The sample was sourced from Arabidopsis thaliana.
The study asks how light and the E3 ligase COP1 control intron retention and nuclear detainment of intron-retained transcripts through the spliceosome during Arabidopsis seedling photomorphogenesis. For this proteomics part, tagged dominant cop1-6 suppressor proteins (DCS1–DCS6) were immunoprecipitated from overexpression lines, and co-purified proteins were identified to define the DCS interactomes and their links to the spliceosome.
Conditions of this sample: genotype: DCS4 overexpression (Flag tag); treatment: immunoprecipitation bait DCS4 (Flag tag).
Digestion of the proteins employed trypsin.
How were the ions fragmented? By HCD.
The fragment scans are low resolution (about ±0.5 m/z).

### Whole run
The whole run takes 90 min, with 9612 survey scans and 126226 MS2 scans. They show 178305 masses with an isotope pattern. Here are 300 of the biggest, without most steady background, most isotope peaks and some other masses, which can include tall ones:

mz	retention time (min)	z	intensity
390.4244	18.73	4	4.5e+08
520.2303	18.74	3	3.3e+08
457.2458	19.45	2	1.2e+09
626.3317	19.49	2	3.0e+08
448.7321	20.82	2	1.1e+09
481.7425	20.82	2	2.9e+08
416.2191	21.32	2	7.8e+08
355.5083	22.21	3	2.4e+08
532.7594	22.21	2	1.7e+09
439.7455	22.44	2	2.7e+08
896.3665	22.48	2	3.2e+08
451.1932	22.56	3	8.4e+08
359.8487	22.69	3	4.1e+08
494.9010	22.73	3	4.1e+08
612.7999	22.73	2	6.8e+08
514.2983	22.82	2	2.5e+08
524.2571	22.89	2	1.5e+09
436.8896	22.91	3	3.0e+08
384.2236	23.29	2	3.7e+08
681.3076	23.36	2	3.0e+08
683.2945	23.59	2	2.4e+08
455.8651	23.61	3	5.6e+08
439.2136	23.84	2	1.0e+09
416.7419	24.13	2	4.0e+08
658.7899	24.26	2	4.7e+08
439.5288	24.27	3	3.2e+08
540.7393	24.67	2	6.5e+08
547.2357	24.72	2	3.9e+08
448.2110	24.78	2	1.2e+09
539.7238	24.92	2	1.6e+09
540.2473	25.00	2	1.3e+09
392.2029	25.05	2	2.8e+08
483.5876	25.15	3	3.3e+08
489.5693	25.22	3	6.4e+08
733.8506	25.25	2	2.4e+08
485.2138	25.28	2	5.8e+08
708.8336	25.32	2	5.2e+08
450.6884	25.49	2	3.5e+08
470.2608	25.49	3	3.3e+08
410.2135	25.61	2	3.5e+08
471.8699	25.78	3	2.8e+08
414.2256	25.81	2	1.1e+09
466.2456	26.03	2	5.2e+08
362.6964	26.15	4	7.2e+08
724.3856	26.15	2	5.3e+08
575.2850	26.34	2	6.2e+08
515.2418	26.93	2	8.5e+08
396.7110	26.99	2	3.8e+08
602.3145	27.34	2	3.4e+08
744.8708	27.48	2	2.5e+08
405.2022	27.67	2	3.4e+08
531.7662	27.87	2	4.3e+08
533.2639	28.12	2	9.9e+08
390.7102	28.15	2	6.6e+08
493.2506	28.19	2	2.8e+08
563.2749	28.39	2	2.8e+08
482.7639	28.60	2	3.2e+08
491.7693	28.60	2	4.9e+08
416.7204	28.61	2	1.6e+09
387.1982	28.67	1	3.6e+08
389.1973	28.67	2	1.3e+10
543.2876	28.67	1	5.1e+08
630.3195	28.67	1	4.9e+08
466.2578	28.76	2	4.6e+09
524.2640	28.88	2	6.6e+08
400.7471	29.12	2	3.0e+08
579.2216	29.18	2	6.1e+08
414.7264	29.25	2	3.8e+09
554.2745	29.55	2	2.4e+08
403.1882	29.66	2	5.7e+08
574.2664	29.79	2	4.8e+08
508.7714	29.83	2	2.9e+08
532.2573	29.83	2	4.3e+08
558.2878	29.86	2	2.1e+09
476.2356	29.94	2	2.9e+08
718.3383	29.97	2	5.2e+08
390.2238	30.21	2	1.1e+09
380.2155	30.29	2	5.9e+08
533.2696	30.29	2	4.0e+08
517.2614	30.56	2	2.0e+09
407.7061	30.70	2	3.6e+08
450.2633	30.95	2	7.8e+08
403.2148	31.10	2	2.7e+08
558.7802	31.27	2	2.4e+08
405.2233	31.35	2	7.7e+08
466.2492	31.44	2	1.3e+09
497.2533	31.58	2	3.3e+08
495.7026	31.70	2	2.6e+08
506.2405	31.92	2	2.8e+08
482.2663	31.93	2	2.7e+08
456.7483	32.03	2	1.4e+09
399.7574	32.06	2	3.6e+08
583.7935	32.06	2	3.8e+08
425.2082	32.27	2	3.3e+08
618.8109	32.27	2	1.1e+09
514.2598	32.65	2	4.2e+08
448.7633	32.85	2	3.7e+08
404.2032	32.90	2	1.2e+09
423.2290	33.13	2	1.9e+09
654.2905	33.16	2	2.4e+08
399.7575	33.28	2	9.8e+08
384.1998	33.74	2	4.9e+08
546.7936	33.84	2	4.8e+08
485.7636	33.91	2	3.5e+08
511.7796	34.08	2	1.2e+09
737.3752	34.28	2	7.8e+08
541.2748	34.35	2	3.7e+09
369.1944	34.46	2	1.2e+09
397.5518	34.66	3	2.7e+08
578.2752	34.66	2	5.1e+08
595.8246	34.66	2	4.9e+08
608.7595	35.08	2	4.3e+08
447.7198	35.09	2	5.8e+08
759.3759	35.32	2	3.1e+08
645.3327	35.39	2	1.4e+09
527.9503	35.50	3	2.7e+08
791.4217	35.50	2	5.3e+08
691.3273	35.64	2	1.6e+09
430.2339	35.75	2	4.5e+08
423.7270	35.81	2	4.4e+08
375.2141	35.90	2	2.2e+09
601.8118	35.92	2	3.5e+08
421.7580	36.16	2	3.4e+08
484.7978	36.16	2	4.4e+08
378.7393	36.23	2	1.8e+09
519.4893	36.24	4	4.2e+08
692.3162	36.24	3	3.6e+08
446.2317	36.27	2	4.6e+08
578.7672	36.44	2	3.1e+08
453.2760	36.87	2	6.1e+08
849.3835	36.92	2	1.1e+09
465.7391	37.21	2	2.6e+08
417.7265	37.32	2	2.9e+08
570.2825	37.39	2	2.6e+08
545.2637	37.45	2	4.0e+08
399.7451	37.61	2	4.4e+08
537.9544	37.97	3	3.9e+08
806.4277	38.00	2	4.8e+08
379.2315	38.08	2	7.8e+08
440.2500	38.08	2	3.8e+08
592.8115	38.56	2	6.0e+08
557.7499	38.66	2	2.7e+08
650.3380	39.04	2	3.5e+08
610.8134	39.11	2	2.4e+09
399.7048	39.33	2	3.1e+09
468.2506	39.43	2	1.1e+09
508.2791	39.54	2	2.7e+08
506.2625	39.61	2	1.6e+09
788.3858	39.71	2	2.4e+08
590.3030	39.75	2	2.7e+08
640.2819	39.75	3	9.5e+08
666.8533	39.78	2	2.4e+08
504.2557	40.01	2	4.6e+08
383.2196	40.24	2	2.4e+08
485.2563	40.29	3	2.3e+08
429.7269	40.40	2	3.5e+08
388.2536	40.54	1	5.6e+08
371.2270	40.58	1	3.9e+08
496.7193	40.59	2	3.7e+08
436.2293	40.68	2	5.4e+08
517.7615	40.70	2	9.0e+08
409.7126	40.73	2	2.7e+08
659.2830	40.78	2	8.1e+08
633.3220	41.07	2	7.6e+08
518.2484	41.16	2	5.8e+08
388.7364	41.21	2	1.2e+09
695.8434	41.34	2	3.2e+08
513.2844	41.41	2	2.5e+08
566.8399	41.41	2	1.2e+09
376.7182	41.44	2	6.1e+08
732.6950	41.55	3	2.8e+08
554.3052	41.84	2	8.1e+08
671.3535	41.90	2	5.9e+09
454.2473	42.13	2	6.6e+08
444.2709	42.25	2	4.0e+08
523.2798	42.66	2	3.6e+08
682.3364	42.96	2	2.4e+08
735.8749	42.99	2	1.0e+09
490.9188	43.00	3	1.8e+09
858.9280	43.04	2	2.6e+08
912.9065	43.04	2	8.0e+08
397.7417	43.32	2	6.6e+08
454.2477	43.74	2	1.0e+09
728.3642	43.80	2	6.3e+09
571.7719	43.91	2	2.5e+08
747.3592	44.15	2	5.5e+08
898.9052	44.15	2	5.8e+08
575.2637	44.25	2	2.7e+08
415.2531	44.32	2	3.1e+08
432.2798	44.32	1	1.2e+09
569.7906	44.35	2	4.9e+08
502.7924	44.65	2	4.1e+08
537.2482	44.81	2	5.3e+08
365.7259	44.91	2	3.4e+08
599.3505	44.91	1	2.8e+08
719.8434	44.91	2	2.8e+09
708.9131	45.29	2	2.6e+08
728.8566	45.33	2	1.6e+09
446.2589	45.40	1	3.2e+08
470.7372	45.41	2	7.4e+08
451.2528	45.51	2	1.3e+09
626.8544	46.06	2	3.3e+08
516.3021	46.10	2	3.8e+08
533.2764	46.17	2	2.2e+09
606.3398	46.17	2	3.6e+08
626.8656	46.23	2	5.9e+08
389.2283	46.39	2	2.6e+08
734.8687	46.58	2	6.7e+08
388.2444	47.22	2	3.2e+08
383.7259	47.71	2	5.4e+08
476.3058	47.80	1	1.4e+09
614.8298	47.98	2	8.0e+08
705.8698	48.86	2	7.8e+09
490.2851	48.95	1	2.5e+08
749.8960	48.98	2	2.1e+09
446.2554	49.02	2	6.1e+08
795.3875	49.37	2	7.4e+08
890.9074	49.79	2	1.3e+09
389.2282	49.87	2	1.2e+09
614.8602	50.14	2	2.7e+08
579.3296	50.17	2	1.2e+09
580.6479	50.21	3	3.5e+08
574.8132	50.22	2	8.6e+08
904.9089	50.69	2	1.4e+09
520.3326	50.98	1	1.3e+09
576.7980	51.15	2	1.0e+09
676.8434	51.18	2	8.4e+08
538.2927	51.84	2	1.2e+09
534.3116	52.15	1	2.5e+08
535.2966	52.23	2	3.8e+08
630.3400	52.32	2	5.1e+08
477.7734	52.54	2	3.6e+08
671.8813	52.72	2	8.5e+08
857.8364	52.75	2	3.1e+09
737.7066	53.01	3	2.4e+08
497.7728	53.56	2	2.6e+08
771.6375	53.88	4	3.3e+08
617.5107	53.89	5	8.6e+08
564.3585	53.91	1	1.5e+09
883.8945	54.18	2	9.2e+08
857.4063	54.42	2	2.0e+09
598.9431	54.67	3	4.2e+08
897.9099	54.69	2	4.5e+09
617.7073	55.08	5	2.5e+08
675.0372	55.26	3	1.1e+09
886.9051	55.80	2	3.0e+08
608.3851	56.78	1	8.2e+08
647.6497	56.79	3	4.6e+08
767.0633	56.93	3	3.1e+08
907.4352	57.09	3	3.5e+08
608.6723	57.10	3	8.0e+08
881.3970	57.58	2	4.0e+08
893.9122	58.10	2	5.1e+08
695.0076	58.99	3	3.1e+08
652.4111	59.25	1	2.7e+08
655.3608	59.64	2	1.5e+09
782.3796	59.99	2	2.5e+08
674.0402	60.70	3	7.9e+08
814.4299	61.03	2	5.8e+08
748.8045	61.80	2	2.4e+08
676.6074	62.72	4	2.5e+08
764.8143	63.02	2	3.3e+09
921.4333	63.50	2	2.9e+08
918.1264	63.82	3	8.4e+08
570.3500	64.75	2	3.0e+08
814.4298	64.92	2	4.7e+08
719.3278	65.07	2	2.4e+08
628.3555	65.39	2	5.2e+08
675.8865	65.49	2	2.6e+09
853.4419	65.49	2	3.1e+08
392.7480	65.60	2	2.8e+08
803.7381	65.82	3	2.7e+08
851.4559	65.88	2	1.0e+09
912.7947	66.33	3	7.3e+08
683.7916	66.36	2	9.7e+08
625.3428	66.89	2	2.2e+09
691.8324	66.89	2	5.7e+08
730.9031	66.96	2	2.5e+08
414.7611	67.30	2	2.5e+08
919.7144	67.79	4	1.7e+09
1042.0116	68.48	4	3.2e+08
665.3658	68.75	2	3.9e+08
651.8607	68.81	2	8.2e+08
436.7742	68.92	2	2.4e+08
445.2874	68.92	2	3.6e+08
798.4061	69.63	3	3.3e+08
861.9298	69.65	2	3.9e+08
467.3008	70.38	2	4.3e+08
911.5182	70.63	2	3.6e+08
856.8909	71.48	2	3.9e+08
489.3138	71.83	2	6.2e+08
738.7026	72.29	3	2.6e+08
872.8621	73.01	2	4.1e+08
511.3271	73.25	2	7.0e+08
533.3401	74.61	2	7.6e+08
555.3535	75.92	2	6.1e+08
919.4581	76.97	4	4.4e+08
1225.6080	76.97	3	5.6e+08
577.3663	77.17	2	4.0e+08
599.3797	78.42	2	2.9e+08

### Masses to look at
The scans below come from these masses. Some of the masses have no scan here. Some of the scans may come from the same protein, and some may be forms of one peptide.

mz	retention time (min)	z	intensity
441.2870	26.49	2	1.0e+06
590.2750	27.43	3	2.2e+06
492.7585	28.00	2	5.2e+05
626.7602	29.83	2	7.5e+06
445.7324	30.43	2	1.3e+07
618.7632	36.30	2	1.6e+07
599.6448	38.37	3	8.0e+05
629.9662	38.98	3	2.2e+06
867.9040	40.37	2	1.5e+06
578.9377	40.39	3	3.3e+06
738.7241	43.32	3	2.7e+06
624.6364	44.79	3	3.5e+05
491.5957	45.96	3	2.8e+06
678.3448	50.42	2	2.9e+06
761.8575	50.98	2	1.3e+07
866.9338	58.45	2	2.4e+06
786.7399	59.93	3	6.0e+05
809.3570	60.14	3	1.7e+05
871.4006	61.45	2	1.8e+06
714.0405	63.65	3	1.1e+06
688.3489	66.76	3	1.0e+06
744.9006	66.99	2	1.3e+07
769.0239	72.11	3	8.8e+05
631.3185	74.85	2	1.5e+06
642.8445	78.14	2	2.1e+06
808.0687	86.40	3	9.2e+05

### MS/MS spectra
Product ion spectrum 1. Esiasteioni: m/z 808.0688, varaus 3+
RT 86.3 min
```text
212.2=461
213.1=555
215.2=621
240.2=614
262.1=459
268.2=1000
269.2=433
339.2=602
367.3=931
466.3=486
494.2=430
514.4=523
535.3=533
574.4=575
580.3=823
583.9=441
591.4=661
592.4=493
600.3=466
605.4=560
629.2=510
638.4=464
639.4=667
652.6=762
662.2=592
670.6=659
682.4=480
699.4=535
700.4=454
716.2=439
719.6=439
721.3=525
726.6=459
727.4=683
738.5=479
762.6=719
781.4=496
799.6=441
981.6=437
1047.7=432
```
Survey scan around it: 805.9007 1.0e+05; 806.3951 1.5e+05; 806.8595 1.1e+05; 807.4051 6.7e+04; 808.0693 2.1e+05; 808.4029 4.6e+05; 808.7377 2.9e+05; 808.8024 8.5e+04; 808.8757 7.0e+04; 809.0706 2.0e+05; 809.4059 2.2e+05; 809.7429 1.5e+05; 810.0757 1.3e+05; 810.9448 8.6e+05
Interpretation: TIDNFFNETEQLAFNPGLVVPG
Estimated confidence: weak, 60%
Close rivals: nothing close
Labelled peaks: 215.2 is b2 | 466.3 is y5-H2O | 591.4 is b5 | 638.4 is y7 | 670.6 is b11++ | 738.5 is b6 | 762.6 is b13++ | 981.6 is b8

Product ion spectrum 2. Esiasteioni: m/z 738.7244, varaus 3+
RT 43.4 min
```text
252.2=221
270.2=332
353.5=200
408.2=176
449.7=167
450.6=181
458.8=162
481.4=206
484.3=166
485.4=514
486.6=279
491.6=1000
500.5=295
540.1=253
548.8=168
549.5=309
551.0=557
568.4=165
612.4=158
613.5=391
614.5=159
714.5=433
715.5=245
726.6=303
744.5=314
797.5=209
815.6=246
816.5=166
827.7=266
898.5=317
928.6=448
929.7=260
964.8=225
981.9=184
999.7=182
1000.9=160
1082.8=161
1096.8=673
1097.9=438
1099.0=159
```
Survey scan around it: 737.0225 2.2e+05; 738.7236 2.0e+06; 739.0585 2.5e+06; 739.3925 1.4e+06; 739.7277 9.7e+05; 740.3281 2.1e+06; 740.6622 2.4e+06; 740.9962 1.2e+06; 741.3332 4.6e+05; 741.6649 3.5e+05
Interpretation: TPAASSASAATTTPATLTKPVGVN
Estimated confidence: strong, 90%
Close rivals: nothing close
Labelled peaks: 252.2 is b3-H2O | 270.2 is b3 | 458.8 is b11++ | 485.4 is y5 | 500.5 is y10++ or b12-H2O++ | 551.0 is b13-H2O++ | 568.4 is b7-H2O | 613.5 is y6 | 614.5 is y6 isotope | 714.5 is y7 | 715.5 is y7 isotope | 744.5 is b9 | 797.5 is b10-H2O | 827.7 is y8 | 898.5 is b11-H2O | 928.6 is y9 | 929.7 is y9 isotope | 999.7 is y10 | 1096.8 is y11 | 1097.9 is y11 isotope

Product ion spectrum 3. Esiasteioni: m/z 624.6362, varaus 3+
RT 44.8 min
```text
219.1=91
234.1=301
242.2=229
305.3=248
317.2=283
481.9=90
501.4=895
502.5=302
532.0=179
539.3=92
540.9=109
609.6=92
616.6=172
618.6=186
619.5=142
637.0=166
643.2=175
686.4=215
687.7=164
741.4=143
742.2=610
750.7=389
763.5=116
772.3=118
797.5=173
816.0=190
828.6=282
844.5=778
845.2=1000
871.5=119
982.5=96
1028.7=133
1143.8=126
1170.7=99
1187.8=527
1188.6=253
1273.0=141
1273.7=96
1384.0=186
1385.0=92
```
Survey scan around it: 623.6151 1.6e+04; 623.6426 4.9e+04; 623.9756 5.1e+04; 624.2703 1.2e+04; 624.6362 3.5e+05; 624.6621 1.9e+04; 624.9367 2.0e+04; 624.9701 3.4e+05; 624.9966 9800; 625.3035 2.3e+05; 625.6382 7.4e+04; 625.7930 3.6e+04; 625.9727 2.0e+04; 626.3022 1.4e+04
Interpretation: AIGMQVEDHQFDPVASK
Estimated confidence: very strong, 99%
Close rivals: nothing close
Labelled peaks: 234.1 is y2 | 242.2 is b3 | 305.3 is y3 | 501.4 is y5 or b5 | 637.0 is y11++ | 686.4 is b12++ or y12++ | 741.4 is y13-H2O++ | 750.7 is y13++ | 763.5 is y7 | 816.0 is y14++ | 844.5 is b8 or y15++ | 1028.7 is y9 | 1143.8 is y10

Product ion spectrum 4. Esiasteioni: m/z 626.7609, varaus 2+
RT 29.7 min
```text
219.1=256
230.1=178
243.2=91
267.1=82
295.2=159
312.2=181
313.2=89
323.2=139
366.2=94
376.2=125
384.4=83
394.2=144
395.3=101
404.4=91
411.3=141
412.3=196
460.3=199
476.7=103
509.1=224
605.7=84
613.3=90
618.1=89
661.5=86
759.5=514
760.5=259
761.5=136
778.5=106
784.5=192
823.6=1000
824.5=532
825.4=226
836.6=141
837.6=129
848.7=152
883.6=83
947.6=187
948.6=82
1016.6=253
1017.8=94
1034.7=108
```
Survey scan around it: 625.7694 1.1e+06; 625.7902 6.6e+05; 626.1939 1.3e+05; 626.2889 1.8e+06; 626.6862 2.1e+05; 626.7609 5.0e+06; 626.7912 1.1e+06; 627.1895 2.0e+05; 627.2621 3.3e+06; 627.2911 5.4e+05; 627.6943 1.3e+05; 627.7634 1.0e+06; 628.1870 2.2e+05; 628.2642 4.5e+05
Interpretation: LM[+15.9949]DVHGDYSAE
Estimated confidence: very strong, 98%
Close rivals: nothing close
Labelled peaks: 219.1 is y2 | 243.2 is b2-H2O | 376.2 is b3 | 618.1 is parent-H2O++ | 778.5 is y7 | 784.5 is b7 | 947.6 is b8 | 948.6 is b8 isotope | 1016.6 is b9-H2O | 1017.8 is b9-H2O isotope | 1034.7 is b9

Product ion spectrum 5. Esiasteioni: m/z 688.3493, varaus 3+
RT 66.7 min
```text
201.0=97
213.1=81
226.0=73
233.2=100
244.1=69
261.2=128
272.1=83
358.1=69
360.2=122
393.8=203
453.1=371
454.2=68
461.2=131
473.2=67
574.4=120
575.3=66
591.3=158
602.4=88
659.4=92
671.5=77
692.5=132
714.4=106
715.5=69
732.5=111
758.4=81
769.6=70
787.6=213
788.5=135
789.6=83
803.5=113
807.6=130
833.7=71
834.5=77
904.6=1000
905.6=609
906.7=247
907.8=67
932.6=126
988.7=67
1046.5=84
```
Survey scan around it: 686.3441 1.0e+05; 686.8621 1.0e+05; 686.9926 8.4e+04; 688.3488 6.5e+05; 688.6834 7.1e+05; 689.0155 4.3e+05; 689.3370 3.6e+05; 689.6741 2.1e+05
Interpretation: M[+15.9949]LAEIGTAENIPDFIEGVK
Estimated confidence: very strong, 99%
Close rivals: nothing close
Labelled peaks: 233.2 is a2 | 244.1 is b2-NH3 | 261.2 is b2 | 453.1 is y8++ | 461.2 is b4 | 574.4 is b5 | 692.5 is y6 | 714.4 is b7-H2O | 732.5 is b7 | 803.5 is b8 | 807.6 is y7 | 904.6 is y8 | 905.6 is y8 isotope | 932.6 is b9 | 1046.5 is b10

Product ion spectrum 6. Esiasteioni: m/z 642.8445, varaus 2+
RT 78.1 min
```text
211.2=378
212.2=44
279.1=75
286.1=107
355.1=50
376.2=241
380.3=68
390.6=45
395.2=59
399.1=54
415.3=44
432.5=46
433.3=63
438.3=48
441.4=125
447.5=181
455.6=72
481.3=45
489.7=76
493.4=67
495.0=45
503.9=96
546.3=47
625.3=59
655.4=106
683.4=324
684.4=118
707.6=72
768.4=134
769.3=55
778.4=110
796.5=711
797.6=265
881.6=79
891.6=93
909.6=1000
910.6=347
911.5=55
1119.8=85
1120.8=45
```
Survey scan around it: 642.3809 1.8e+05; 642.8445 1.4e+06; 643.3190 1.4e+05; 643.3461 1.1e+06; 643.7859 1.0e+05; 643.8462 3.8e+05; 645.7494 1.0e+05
Interpretation: DSTIEHLLPIF
Estimated confidence: very strong, 99%
Close rivals: nothing close
Labelled peaks: 279.1 is y2 | 286.1 is b3-H2O | 376.2 is y3 | 503.9 is b9++ | 546.3 is b5 | 655.4 is a6 | 683.4 is b6 | 684.4 is b6 isotope | 768.4 is a7 | 778.4 is b7-H2O | 796.5 is b7 | 797.6 is b7 isotope | 881.6 is a8 | 891.6 is b8-H2O | 909.6 is b8 | 910.6 is b8 isotope | 1119.8 is b10 | 1120.8 is b10 isotope

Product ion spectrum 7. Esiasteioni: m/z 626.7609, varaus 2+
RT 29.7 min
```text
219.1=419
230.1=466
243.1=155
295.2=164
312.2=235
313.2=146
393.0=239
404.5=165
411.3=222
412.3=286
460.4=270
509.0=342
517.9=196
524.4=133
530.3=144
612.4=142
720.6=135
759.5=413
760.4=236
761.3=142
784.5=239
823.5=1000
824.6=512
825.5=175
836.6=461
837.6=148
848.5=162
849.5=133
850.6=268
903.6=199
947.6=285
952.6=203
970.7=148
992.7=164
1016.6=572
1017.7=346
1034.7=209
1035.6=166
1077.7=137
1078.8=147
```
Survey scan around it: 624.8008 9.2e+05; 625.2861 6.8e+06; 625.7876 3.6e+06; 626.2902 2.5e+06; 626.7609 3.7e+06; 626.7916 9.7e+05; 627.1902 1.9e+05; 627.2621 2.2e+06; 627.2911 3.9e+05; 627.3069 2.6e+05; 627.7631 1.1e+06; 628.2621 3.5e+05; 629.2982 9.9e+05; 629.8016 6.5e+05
The same precursor as scan 4 and at about the same time. Recurring here: scan 4's b7, b8, b9 and y2.
Interpretation: LM[+15.9949]DVHGDYSAE
Estimated confidence: strong, 95%
Close rivals: nothing close
Labelled peaks: 219.1 is y2 | 243.1 is b2-H2O | 393.0 is b7++ | 612.4 is b5 | 784.5 is b7 | 947.6 is b8 | 992.7 is y9 | 1016.6 is b9-H2O | 1017.7 is b9-H2O isotope | 1034.7 is b9 | 1035.6 is b9 isotope

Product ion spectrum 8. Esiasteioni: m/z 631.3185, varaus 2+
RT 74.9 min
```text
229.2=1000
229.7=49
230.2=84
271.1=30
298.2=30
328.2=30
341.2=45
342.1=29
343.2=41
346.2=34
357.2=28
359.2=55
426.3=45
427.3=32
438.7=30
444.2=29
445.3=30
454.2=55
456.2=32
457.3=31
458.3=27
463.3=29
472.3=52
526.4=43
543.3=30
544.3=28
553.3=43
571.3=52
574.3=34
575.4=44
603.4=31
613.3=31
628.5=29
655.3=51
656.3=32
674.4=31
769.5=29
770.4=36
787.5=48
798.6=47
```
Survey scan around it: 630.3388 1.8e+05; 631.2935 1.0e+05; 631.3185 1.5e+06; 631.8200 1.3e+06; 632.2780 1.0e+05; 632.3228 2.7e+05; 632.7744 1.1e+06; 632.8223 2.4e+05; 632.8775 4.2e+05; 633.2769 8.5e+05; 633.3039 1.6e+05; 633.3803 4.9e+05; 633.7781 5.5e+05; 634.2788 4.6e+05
Interpretation: ENDLVESFVPL
Estimated confidence: very strong, 99%
Close rivals: nothing close
Labelled peaks: 229.2 is y2 | 328.2 is y3 | 341.2 is b3-H2O | 359.2 is b3 | 444.2 is a4 | 454.2 is b4-H2O | 472.3 is b4 | 543.3 is a5 | 553.3 is b5-H2O | 571.3 is b5 | 769.5 is b7-H2O | 770.4 is b7-NH3 | 787.5 is b7

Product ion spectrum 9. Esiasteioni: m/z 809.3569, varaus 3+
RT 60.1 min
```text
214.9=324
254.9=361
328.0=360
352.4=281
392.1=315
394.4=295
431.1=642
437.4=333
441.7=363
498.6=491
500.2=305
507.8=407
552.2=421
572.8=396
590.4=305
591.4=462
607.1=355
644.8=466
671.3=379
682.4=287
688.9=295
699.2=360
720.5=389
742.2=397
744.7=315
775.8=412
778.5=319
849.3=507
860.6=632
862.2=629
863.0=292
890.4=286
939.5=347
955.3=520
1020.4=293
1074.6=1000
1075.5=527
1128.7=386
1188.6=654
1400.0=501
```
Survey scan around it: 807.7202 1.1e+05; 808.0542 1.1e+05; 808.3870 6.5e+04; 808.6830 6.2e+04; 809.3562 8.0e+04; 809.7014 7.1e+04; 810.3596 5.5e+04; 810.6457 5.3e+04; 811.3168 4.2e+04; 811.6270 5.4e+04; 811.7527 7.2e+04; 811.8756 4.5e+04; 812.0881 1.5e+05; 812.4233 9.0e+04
Interpretation: VVLYDNM[+15.9949]GAGTTNPDYFDFDR
Estimated confidence: strong, 90%
Close rivals: nothing close
Labelled peaks: 437.4 is y3 | 552.2 is y4 | 590.4 is b5 | 682.4 is y5-NH3 | 699.2 is y5 | 862.2 is y6 or y15++ | 890.4 is b8-H2O | 1074.6 is y8 | 1075.5 is y8 isotope | 1188.6 is y9

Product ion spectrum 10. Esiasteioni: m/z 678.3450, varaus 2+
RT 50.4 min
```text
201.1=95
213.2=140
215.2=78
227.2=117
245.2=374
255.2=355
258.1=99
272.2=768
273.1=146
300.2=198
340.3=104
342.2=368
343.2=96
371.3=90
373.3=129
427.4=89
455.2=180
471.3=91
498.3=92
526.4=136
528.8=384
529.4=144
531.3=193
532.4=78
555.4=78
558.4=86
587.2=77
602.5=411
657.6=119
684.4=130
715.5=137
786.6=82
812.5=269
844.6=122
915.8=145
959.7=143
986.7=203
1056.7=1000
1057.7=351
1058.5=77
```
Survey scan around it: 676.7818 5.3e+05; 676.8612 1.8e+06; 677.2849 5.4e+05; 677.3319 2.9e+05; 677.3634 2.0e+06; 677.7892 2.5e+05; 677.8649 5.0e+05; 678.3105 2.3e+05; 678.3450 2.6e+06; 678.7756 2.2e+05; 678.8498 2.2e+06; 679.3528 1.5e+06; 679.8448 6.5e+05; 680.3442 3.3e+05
Interpretation: WLPDEIAGTKPE
Estimated confidence: very strong, 99%
Close rivals: nothing close
Labelled peaks: 227.2 is y2-H2O | 245.2 is y2 | 272.2 is a2 | 300.2 is b2 | 373.3 is y3 | 528.8 is y10++ | 531.3 is y5 | 532.4 is y5 isotope | 602.5 is y6 | 715.5 is y7 | 844.6 is y8 | 959.7 is y9 | 1056.7 is y10 | 1057.7 is y10 isotope

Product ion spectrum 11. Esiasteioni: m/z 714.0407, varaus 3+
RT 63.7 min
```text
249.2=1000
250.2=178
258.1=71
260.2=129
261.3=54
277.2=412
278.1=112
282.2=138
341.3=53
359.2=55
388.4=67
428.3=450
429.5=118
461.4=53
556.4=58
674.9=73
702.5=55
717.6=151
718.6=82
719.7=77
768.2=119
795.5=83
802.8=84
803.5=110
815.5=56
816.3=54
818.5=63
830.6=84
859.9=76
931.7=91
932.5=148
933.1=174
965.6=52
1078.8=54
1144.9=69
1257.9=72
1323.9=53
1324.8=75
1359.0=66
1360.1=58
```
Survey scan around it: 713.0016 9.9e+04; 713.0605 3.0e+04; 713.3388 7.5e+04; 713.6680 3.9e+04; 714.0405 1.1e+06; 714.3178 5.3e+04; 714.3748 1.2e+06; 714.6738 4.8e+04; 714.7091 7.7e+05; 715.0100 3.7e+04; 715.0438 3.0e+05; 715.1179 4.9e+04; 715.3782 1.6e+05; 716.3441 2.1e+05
Interpretation: YLAGETFTLTDLHHIPAIQ
Estimated confidence: strong, 85%
Close rivals: nothing close
Labelled peaks: 249.2 is a2 | 260.2 is y2 | 277.2 is b2 | 428.3 is y4 | 429.5 is y4 isotope | 815.5 is y7 | 932.5 is y17++ | 1144.9 is y10 | 1257.9 is y11 | 1359.0 is y12 | 1360.1 is y12 isotope

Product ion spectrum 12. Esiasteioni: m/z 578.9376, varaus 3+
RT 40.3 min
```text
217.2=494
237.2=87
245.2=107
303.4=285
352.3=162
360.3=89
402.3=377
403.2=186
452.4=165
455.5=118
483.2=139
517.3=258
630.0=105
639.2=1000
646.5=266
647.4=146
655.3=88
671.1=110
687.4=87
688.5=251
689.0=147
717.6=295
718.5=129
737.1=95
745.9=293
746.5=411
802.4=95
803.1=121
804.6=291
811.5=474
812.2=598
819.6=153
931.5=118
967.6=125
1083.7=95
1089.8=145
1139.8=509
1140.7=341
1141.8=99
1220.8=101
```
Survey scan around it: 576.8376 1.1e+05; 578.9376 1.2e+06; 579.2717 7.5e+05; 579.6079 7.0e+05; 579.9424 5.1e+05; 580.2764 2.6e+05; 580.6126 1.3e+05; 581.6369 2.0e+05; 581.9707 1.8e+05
Interpretation: LMDVHGDYSAEDVGVK
Estimated confidence: very strong, 99%
Close rivals: nothing close
Labelled peaks: 217.2 is a2 | 245.2 is b2 | 303.4 is y3 | 360.3 is b3 | 402.3 is y4 | 517.3 is y5 | 630.0 is y12-H2O++ | 639.2 is y12++ | 646.5 is y6 | 647.4 is y6 isotope | 688.5 is y13++ | 717.6 is y7 | 718.5 is y7 isotope | 804.6 is y8 | 811.5 is y15++ | 931.5 is b8 | 967.6 is y9 | 1139.8 is y11 | 1140.7 is y11 isotope

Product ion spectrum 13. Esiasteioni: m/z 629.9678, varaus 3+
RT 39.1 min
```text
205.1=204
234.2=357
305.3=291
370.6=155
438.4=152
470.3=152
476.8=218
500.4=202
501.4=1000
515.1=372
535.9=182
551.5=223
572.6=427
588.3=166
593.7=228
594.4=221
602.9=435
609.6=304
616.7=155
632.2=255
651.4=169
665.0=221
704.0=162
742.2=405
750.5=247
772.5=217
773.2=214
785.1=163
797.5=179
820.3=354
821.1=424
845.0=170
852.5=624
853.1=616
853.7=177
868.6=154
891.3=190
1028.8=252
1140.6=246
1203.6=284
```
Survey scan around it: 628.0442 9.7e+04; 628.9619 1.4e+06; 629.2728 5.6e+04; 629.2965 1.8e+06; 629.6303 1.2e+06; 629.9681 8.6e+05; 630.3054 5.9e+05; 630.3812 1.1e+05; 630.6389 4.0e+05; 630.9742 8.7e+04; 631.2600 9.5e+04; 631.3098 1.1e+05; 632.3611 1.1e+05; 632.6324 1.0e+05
Against scan 3, this peptide measures about 15.99 Da heavier. The peaks in common include scan 3's y2, y3, y9 and y13++.
Interpretation: AIGM[+15.9949]QVEDHQFDPVASK
Estimated confidence: very strong, 99%
Close rivals: nothing close
Labelled peaks: 234.2 is y2 | 305.3 is y3 | 500.4 is b5-NH3 | 501.4 is y5 | 515.1 is y9++ | 572.6 is y10++ | 750.5 is y13++ | 852.5 is y15++ | 1028.8 is y9

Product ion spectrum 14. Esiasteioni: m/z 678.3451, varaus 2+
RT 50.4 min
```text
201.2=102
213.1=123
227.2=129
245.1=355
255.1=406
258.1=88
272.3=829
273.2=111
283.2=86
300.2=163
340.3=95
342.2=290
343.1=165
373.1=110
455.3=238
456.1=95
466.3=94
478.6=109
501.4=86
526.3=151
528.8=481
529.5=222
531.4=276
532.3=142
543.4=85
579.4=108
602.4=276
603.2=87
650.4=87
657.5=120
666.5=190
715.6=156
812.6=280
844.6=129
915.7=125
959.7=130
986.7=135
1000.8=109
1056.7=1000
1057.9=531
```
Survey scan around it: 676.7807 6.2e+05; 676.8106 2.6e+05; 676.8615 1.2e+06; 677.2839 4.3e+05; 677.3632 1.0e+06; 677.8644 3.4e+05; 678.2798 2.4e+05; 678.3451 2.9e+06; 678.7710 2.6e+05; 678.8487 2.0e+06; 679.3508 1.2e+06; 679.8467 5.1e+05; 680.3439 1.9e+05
Same precursor as scan 10 and at about the same time. Shared peaks include scan 10's y3, y5, y6, y7, y8, y9, y10 and y10++.
Interpretation: WLPDEIAGTKPE
Estimated confidence: very strong, 99%
Close rivals: nothing close
Labelled peaks: 227.2 is y2-H2O | 245.1 is y2 | 272.3 is a2 | 300.2 is b2 | 373.1 is y3 | 528.8 is y10++ | 531.4 is y5 | 602.4 is y6 | 603.2 is y6 isotope | 715.6 is y7 | 844.6 is y8 | 959.7 is y9 | 1056.7 is y10 | 1057.9 is y10 isotope

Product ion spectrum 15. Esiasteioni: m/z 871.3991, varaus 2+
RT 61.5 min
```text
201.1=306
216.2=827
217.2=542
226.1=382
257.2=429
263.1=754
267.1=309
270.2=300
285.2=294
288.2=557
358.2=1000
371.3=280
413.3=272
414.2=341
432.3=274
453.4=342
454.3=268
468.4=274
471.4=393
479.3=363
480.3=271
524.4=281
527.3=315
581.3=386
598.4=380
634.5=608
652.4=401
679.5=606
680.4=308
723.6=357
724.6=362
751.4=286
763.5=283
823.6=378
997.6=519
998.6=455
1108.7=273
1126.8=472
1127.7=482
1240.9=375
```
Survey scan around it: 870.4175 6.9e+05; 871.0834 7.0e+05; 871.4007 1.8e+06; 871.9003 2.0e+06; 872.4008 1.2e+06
Interpretation: NTSEALESFEYITTH
Estimated confidence: very strong, 99%
Close rivals: nothing close
Labelled peaks: 216.2 is b2 | 257.2 is y2 | 285.2 is b3-H2O | 358.2 is y3 | 432.3 is b4 | 471.4 is y4 | 598.4 is b6-H2O | 634.5 is y5 | 763.5 is y6 | 997.6 is y8 | 1108.7 is b10 or y9-H2O | 1126.8 is y9

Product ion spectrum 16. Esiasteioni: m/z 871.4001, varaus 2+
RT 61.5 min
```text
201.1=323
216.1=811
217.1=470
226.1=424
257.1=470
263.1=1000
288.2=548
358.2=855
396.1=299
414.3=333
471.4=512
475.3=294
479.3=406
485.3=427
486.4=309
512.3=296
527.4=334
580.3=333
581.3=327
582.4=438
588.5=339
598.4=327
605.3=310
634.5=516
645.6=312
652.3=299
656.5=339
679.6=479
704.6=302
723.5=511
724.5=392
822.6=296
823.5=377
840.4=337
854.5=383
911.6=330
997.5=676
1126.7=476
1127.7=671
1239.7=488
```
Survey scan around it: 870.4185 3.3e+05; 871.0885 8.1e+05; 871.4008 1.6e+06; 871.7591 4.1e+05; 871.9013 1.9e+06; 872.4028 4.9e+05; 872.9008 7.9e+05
Same precursor as scan 15 and at about the same time. Shared peaks include scan 15's b2, y2, y3, y4, y5, y8 and y9.
Interpretation: NTSEALESFEYITTH
Estimated confidence: very strong, 99%
Close rivals: nothing close
Labelled peaks: 216.1 is b2 | 257.1 is y2 | 358.2 is y3 | 414.3 is b4-H2O | 471.4 is y4 | 475.3 is a5 | 485.3 is b5-H2O | 598.4 is b6-H2O | 634.5 is y5 | 997.5 is y8 | 1126.7 is y9 | 1239.7 is y10

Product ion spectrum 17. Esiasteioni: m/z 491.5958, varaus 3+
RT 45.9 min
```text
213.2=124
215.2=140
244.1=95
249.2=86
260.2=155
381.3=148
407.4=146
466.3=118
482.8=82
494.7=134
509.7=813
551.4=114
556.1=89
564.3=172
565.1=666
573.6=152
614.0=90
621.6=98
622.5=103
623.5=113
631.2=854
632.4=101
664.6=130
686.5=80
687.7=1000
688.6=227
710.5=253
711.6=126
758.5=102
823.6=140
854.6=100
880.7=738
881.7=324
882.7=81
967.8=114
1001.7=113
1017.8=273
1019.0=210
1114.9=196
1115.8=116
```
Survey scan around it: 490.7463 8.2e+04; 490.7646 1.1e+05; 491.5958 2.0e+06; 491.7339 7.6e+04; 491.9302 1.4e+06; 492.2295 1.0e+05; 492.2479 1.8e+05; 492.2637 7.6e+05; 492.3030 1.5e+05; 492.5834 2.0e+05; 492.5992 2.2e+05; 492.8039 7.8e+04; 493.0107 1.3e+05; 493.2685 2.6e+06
Interpretation: VLDQHGLSSEFLK
Estimated confidence: very strong, 99%
Close rivals: nothing close
Labelled peaks: 213.2 is b2 | 260.2 is y2 | 407.4 is y3 | 509.7 is y9++ | 573.6 is y10++ | 623.5 is y5 | 631.2 is y11++ | 687.7 is y12++ | 710.5 is y6 | 711.6 is y6 isotope | 823.6 is y7 | 880.7 is y8 | 881.7 is y8 isotope | 1017.8 is y9

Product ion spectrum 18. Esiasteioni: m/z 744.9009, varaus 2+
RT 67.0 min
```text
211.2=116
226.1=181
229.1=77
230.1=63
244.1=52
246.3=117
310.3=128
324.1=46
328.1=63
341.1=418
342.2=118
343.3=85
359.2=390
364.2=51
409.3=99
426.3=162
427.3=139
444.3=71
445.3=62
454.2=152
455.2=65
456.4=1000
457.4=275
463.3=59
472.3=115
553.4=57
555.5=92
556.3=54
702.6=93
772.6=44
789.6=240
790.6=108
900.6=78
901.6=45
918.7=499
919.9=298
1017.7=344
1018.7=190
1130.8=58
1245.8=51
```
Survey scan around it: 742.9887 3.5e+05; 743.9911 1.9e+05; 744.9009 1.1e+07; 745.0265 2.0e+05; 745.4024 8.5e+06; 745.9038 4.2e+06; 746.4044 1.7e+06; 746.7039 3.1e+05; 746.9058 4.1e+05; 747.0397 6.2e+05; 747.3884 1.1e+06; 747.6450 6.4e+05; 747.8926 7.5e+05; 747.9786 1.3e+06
Compared with scan 8, the neutral mass is about 227.16 Da heavier. The peaks in common include that scan's b3 and b4. Shifted by that mass: that scan's y2 to 456.4 (y4 here), y3 to 555.5 (y5 here).
Interpretation: ENDLVESFVPLVK
Estimated confidence: very strong, 99%
Close rivals: nothing close
Labelled peaks: 226.1 is b2-H2O | 244.1 is b2 | 246.3 is y2 | 341.1 is b3-H2O | 359.2 is b3 | 444.3 is a4 | 454.2 is b4-H2O | 456.4 is y4 | 457.4 is y4 isotope | 472.3 is b4 | 553.4 is b5-H2O | 555.5 is y5 | 702.6 is y6 | 772.6 is y7-NH3 | 789.6 is y7 | 790.6 is y7 isotope | 900.6 is y8-H2O | 918.7 is y8 | 919.9 is y8 isotope | 1017.7 is y9 | 1018.7 is y9 isotope | 1130.8 is y10 | 1245.8 is y11

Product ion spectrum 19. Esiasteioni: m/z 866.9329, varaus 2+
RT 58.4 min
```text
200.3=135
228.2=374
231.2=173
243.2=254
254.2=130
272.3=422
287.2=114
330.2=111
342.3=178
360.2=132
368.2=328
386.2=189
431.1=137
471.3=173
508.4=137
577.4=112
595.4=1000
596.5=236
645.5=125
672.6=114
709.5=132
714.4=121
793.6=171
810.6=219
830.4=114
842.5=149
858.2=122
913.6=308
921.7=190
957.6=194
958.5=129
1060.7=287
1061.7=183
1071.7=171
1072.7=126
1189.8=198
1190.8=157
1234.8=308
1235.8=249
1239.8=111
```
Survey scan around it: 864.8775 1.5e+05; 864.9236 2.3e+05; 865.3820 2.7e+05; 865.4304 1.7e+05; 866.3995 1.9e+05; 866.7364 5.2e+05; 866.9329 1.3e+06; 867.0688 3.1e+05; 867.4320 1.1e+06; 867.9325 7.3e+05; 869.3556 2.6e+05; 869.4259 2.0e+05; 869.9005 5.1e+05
Interpretation: NLTGIYNFTNPGVVSH
Estimated confidence: very strong, 99%
Close rivals: nothing close
Labelled peaks: 200.3 is a2 | 228.2 is b2 | 243.2 is y2 | 342.3 is y3 | 368.2 is b4-H2O | 386.2 is b4 | 577.4 is y6-H2O | 595.4 is y6 | 596.5 is y6 isotope | 645.5 is b6-NH3 | 709.5 is y7 | 793.6 is y8-NH3 | 810.6 is y8 | 858.2 is parent-H2O++ | 957.6 is y9 | 958.5 is y9 isotope | 1071.7 is y10 | 1072.7 is y10 isotope | 1234.8 is y11 | 1235.8 is y11 isotope

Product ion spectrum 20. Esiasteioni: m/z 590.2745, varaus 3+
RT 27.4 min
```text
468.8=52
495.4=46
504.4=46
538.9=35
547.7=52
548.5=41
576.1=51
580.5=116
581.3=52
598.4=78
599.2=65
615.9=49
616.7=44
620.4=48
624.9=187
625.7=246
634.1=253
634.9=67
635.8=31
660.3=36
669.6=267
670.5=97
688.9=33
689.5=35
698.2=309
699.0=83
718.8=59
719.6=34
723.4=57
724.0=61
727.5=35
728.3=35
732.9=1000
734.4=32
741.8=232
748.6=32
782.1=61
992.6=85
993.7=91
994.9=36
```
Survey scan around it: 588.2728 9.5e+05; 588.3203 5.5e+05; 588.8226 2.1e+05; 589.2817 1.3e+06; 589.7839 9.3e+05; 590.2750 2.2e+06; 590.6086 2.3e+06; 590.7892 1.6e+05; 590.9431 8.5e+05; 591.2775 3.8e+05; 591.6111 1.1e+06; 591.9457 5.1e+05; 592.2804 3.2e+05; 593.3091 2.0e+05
Interpretation: DTEGHGTHTASTAAGSVVA
Estimated confidence: weak, 60%
Close rivals: nothing close
Labelled peaks: 468.8 is b9++ | 504.4 is b10++ | 547.7 is b11++ | 598.4 is b12++ | 624.9 is b13-H2O++ | 634.1 is b13++ | 669.6 is b14++ | 698.2 is b7 or b15++ | 741.8 is b16++

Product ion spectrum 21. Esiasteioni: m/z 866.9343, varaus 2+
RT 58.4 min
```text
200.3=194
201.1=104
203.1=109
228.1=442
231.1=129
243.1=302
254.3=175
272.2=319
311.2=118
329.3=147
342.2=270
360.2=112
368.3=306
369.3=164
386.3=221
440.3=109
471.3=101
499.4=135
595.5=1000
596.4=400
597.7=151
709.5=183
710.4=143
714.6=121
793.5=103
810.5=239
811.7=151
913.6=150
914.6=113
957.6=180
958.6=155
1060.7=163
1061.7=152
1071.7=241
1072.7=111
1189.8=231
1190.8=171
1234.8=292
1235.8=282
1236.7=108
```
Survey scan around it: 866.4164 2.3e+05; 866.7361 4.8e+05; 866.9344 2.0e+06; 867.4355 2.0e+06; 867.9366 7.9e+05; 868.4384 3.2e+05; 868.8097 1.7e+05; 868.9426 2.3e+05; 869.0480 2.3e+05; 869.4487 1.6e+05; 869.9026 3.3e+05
The same precursor as scan 19 and at about the same time. Shared peaks include scan 19's y2, y3, y6, y7, y8, y9, y10 and y11.
Interpretation: NLTGIYNFTNPGVVSH
Estimated confidence: very strong, 99%
Close rivals: nothing close
Labelled peaks: 200.3 is a2 | 228.1 is b2 | 243.1 is y2 | 311.2 is b3-H2O | 329.3 is b3 | 342.2 is y3 | 368.3 is b4-H2O | 386.3 is b4 | 471.3 is a5 | 499.4 is b5 | 595.5 is y6 | 596.4 is y6 isotope | 709.5 is y7 | 793.5 is y8-NH3 | 810.5 is y8 | 811.7 is y8 isotope | 957.6 is y9 | 1071.7 is y10 | 1072.7 is y10 isotope | 1234.8 is y11

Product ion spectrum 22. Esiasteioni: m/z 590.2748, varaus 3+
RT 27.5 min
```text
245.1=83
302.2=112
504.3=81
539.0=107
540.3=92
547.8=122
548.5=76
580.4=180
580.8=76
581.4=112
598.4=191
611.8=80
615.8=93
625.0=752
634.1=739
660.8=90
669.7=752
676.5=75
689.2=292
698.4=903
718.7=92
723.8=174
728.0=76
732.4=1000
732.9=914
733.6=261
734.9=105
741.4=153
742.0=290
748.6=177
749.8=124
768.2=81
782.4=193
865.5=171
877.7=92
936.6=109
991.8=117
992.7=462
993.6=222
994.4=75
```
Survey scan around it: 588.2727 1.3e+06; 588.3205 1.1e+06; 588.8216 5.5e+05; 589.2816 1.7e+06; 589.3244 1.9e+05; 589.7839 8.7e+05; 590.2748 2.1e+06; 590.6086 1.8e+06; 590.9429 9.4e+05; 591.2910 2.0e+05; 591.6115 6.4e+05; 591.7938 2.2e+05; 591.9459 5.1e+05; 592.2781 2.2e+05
Interpretation: DTEGHGTHTASTAAGSVVA
Estimated confidence: very strong, 98%
Close rivals: nothing close
Labelled peaks: 504.3 is b10++ | 539.0 is b11-H2O++ | 547.8 is b11++ | 598.4 is b12++ | 625.0 is b13-H2O++ | 634.1 is b13++ | 669.7 is b14++ | 698.4 is b7 | 732.4 is b16-H2O++ | 741.4 is b16++

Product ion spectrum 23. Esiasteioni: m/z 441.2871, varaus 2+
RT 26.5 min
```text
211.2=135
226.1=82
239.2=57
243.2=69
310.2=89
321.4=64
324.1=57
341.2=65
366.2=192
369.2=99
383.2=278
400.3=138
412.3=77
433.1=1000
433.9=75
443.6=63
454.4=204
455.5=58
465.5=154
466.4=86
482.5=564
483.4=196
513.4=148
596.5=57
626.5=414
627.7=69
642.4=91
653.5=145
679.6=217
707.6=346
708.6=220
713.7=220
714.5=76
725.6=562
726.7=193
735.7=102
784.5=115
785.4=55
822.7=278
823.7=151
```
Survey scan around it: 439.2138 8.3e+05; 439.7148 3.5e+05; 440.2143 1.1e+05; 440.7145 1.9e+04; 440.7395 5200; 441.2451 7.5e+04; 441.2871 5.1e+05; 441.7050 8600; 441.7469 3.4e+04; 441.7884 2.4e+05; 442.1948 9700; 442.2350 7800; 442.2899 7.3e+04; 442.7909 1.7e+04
Interpretation: RVILPQR
Estimated confidence: very strong, 99%
Close rivals: nothing close
Labelled peaks: 239.2 is b2-NH3 | 369.2 is b3 | 383.2 is y3-NH3 | 400.3 is y3 | 454.4 is a4 | 465.5 is b4-NH3 | 482.5 is b4 | 483.4 is b4 isotope | 513.4 is y4 | 626.5 is y5 | 679.6 is a6 | 707.6 is b6 | 725.6 is y6 | 726.7 is y6 isotope

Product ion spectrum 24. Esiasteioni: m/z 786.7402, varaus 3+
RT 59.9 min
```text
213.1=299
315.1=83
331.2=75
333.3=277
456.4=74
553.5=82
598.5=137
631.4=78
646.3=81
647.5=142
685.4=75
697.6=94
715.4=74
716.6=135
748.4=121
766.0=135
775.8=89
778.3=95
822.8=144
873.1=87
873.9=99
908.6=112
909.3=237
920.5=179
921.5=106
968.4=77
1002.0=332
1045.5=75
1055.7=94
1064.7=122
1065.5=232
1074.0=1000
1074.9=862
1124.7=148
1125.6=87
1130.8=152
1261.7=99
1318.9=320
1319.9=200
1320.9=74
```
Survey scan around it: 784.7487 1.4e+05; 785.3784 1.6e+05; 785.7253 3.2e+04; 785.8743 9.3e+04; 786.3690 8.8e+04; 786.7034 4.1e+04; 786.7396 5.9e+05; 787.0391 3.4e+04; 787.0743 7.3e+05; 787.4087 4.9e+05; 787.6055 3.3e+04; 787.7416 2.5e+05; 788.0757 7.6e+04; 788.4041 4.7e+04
Interpretation: VIGSGEATIVLGHGFGTDQSVWK
Estimated confidence: very strong, 99%
Close rivals: nothing close
Labelled peaks: 213.1 is b2 | 333.3 is y2 | 631.4 is y11++ | 646.3 is b14++ | 647.5 is y5 | 715.4 is b8 | 716.6 is y13++ | 748.4 is b16++ | 766.0 is y14++ | 822.8 is y15++ | 873.1 is y16++ | 908.6 is y17++ | 920.5 is y8 | 921.5 is y8 isotope | 1002.0 is y19++ | 1045.5 is y20++ | 1064.7 is y21-H2O++ | 1074.0 is y21++ | 1124.7 is y10 | 1125.6 is y10 isotope | 1261.7 is y11 | 1318.9 is y12 | 1319.9 is y12 isotope

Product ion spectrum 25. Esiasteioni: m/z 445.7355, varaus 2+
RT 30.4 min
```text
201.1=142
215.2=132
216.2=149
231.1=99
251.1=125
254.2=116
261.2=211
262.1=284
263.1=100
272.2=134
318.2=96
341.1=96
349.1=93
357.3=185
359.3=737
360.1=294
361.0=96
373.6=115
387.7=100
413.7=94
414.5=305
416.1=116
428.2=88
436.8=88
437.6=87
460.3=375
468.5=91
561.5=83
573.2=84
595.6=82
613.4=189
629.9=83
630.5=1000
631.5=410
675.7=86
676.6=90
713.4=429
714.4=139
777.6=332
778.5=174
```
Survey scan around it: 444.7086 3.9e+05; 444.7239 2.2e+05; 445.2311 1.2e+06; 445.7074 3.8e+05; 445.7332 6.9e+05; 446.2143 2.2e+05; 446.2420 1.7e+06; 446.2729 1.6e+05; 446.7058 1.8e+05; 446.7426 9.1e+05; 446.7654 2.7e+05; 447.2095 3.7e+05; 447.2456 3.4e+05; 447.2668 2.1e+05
Interpretation: LM[+15.9949]GLTPDK
Estimated confidence: very strong, 99%
Close rivals: nothing close
Labelled peaks: 261.2 is b2 | 262.1 is y2 | 318.2 is b3 | 359.3 is y3 | 436.8 is parent-H2O++ | 460.3 is y4 | 613.4 is y6-NH3 | 630.5 is y6 | 631.5 is y6 isotope | 777.6 is y7 | 778.5 is y7 isotope

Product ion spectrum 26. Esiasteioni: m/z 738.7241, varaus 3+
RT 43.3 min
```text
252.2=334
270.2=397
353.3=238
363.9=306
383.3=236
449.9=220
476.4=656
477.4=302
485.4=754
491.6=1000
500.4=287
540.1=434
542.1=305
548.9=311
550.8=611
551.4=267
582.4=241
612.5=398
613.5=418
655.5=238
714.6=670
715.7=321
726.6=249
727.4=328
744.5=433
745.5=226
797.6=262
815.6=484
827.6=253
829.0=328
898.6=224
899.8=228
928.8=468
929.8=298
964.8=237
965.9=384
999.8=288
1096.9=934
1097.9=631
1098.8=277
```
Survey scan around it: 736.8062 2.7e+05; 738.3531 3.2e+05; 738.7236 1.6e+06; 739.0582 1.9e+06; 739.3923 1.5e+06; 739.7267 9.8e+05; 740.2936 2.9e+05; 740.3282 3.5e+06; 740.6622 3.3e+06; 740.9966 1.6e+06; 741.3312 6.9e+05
Same precursor as scan 2 and at about the same time. Recurring here: scan 2's b9, y5, y6, y7, y8, y9, y10 and y11.
Interpretation: TPAASSASAATTTPATLTKPVGVN
Estimated confidence: strong, 90%
Close rivals: nothing close
Labelled peaks: 270.2 is b3 | 485.4 is y5 | 500.4 is b12-H2O++ or y10++ | 613.5 is y6 | 655.5 is b8-H2O | 714.6 is y7 | 715.7 is y7 isotope | 726.6 is b9-H2O | 744.5 is b9 | 745.5 is b9 isotope | 797.6 is b10-H2O | 815.6 is b10 | 827.6 is y8 | 898.6 is b11-H2O | 928.8 is y9 | 929.8 is y9 isotope | 999.8 is y10 | 1096.9 is y11 | 1097.9 is y11 isotope

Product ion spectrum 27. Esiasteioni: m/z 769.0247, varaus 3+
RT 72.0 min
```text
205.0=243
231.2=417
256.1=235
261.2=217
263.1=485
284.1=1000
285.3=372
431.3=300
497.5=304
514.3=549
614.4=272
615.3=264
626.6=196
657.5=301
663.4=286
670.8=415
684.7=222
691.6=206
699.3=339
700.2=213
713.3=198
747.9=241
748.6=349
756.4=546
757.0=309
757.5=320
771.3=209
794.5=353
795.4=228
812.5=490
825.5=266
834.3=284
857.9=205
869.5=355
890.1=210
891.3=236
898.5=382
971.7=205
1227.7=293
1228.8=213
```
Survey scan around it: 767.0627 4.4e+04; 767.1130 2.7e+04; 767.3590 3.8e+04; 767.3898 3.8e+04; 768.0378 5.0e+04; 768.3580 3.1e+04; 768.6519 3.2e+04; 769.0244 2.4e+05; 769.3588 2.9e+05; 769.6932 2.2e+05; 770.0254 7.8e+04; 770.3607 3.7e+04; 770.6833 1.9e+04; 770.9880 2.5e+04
Interpretation: LM[+15.9949]EGEHVGPFNLGNPGEFTML
Estimated confidence: very strong, 99%
Close rivals: nothing close
Labelled peaks: 261.2 is b2 | 263.1 is y2 | 614.4 is b11++ | 670.8 is b12++ | 699.3 is b13++ | 713.3 is b6 | 756.4 is b14++ | 794.5 is y7 | 795.4 is y7 isotope | 812.5 is b7 | 869.5 is b8 | 971.7 is b18++ | 1227.7 is b11 | 1228.8 is b11 isotope

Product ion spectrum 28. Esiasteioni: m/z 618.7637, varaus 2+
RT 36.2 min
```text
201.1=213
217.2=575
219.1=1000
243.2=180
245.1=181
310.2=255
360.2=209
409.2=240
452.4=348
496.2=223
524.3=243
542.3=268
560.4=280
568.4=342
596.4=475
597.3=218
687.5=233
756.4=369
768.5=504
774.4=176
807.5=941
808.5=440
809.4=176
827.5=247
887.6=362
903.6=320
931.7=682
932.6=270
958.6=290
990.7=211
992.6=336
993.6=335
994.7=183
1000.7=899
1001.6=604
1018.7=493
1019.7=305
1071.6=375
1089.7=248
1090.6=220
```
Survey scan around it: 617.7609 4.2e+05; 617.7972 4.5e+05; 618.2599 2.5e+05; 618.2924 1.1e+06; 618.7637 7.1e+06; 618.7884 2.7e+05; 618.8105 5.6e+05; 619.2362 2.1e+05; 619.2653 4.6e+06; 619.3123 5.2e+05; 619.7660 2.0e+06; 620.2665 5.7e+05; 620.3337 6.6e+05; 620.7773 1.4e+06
Relative to scan 4, the neutral mass is about 15.99 Da lighter. Shared peaks include that scan's y2. Moved by the same mass: scan 4's b3 to 360.2, b7 to 768.5, b8 to 931.7, b9 to 1018.7.
Interpretation: LMDVHGDYSAE
Estimated confidence: very strong, 99%
Close rivals: nothing close
Labelled peaks: 201.1 is y2-H2O | 217.2 is a2 | 219.1 is y2 | 245.1 is b2 | 360.2 is b3 | 596.4 is b5 | 597.3 is b5 isotope | 768.5 is b7 | 931.7 is b8 | 932.6 is b8 isotope | 992.6 is y9 | 1018.7 is b9 | 1019.7 is b9 isotope | 1071.6 is b10-H2O | 1089.7 is b10

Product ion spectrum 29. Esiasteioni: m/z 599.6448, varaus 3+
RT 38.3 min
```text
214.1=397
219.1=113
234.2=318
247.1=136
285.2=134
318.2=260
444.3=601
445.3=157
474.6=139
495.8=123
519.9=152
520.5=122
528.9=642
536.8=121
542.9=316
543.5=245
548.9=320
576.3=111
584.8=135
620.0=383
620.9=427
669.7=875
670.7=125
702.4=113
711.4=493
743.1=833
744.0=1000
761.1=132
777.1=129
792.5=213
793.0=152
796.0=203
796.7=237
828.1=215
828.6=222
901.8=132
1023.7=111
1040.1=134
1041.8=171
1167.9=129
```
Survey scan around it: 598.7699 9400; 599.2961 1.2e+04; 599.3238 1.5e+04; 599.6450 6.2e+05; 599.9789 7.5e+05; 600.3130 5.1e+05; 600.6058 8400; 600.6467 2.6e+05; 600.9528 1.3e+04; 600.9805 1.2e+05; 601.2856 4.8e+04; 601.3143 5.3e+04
Interpretation: AAAVM[+15.9949]VAEHEQSLPLSK
Estimated confidence: very strong, 99%
Close rivals: nothing close
Labelled peaks: 214.1 is b3 | 234.2 is y2 | 285.2 is a4 | 444.3 is y4 | 445.3 is y4 isotope | 495.8 is y13+++ | 519.9 is y9++ | 528.9 is y14+++ | 576.3 is y16+++ | 584.8 is y10++ | 620.0 is y11++ | 620.9 is b12++ | 669.7 is y12++ | 743.1 is y13++ | 792.5 is y14++ | 828.1 is y15++

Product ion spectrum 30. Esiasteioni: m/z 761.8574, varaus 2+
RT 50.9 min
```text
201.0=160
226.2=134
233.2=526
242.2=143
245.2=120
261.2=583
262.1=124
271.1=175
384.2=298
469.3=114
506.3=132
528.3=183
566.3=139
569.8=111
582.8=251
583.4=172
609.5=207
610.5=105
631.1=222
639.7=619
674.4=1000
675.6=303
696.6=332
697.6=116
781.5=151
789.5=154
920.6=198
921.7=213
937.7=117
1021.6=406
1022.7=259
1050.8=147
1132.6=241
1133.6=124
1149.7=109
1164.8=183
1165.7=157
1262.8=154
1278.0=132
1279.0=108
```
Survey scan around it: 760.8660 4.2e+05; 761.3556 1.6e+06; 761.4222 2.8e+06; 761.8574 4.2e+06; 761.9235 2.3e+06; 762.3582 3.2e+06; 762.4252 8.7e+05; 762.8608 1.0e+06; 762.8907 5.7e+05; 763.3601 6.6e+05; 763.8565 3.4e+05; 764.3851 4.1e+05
Interpretation: LFIQTMDPADEDK
Estimated confidence: very strong, 99%
Close rivals: nothing close
Labelled peaks: 233.2 is a2 | 261.2 is b2 | 506.3 is y4 | 674.4 is y6 | 675.6 is y6 isotope | 696.6 is y12-H2O++ | 789.5 is y7 | 920.6 is y8 | 1021.6 is y9 | 1022.7 is y9 isotope | 1132.6 is b10 | 1133.6 is b10 isotope | 1149.7 is y10 | 1262.8 is y11

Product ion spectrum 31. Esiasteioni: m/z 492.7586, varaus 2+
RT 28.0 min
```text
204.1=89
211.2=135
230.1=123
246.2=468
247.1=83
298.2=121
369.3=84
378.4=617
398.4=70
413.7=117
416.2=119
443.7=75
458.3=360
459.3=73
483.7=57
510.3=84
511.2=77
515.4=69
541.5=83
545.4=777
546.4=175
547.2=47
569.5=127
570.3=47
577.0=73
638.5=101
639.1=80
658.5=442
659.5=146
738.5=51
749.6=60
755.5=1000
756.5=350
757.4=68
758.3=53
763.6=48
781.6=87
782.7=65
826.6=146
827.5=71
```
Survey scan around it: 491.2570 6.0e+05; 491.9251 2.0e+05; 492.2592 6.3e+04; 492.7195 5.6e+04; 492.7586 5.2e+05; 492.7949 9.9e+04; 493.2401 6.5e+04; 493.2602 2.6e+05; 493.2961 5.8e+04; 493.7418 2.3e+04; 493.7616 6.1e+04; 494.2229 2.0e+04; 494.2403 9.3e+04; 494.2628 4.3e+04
Interpretation: SAAPLSPDAR
Estimated confidence: very strong, 99%
Close rivals: nothing close
Labelled peaks: 230.1 is b3 | 246.2 is y2 | 369.3 is y7-H2O++ | 378.4 is y7++ | 458.3 is y4 | 459.3 is y4 isotope | 545.4 is y5 | 546.4 is y5 isotope | 658.5 is y6 | 659.5 is y6 isotope | 738.5 is y7-NH3 | 755.5 is y7 | 756.5 is y7 isotope | 826.6 is y8 | 827.5 is y8 isotope

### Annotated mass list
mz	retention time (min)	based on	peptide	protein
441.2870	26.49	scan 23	RVILPQR	LON2
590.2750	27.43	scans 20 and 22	DTEGHGTHTASTAAGSVVA	SBT1.4
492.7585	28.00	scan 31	SAAPLSPDAR	PPD5
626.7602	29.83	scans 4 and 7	LM[+15.9949]DVHGDYSAE	RPS3AA
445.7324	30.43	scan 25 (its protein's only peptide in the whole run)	LM[+15.9949]GLTPDK	Proteasome assembly chaperone 2 (A0A5S9XDH9) (rests on one peptide)
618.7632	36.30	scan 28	LMDVHGDYSAE	RPS3AA
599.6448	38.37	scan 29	AAAVM[+15.9949]VAEHEQSLPLSK	LON2
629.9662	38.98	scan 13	AIGM[+15.9949]QVEDHQFDPVASK	GSTF2
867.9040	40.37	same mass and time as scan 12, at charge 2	LMDVHGDYSAEDVGVK	RPS3AA
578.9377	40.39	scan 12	LMDVHGDYSAEDVGVK	RPS3AA
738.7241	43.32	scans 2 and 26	TPAASSASAATTTPATLTKPVGVN	Phospho-2-dehydro-3-deoxyheptonate aldolase (Q9SK84)
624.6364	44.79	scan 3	AIGMQVEDHQFDPVASK	GSTF2
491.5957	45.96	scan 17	VLDQHGLSSEFLK	LON2
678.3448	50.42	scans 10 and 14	WLPDEIAGTKPE	GNAT7
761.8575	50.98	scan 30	LFIQTMDPADEDK	CAT3
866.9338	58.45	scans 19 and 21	NLTGIYNFTNPGVVSH	NRS/ER
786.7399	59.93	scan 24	VIGSGEATIVLGHGFGTDQSVWK	KAI2
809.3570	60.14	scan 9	VVLYDNM[+15.9949]GAGTTNPDYFDFDR	KAI2
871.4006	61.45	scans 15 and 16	NTSEALESFEYITTH	MJC20.26
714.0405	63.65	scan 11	YLAGETFTLTDLHHIPAIQ	GSTF2
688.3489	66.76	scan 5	M[+15.9949]LAEIGTAENIPDFIEGVK	CSY2
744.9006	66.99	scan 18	ENDLVESFVPLVK	PP2AA1
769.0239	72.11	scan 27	LM[+15.9949]EGEHVGPFNLGNPGEFTML	UXS2 (or a close relative)
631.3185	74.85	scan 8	ENDLVESFVPL	PP2AA1
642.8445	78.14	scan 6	DSTIEHLLPIF	PP2AA1
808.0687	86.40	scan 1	TIDNFFNETEQLAFNPGLVVPG (uncertain)	CAT3, if the peptide is right

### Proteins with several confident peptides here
- Scans 3, 11 and 13: 2 peptides of Glutathione S-transferase F2 (GSTF2, P46422). These scans cover residues 101-117 and 160-178 of its 212 residues.
- Scans 4, 7, 12 and 28: 2 peptides of Small ribosomal subunit protein eS1z (RPS3AA, Q9CAV0). These scans cover residues 228-243 of its 262 residues.
- Scans 6, 8 and 18: 3 peptides of Serine/threonine-protein phosphatase 2A 65 kDa regulatory subunit A alpha isoform (PP2AA1, Q38845). These scans cover residues 119-131 and 353-363 of its 588 residues.
- Scans 9 and 24: 2 peptides of Probable esterase KAI2 (KAI2, Q9SZU7). These scans cover residues 12-34 and 46-66 of its 270 residues.
- Scans 17, 23 and 29: 3 peptides of Lon protease homolog 2, peroxisomal (LON2, O64948). These scans cover residues 563-575, 607-623 and 837-843 of its 888 residues.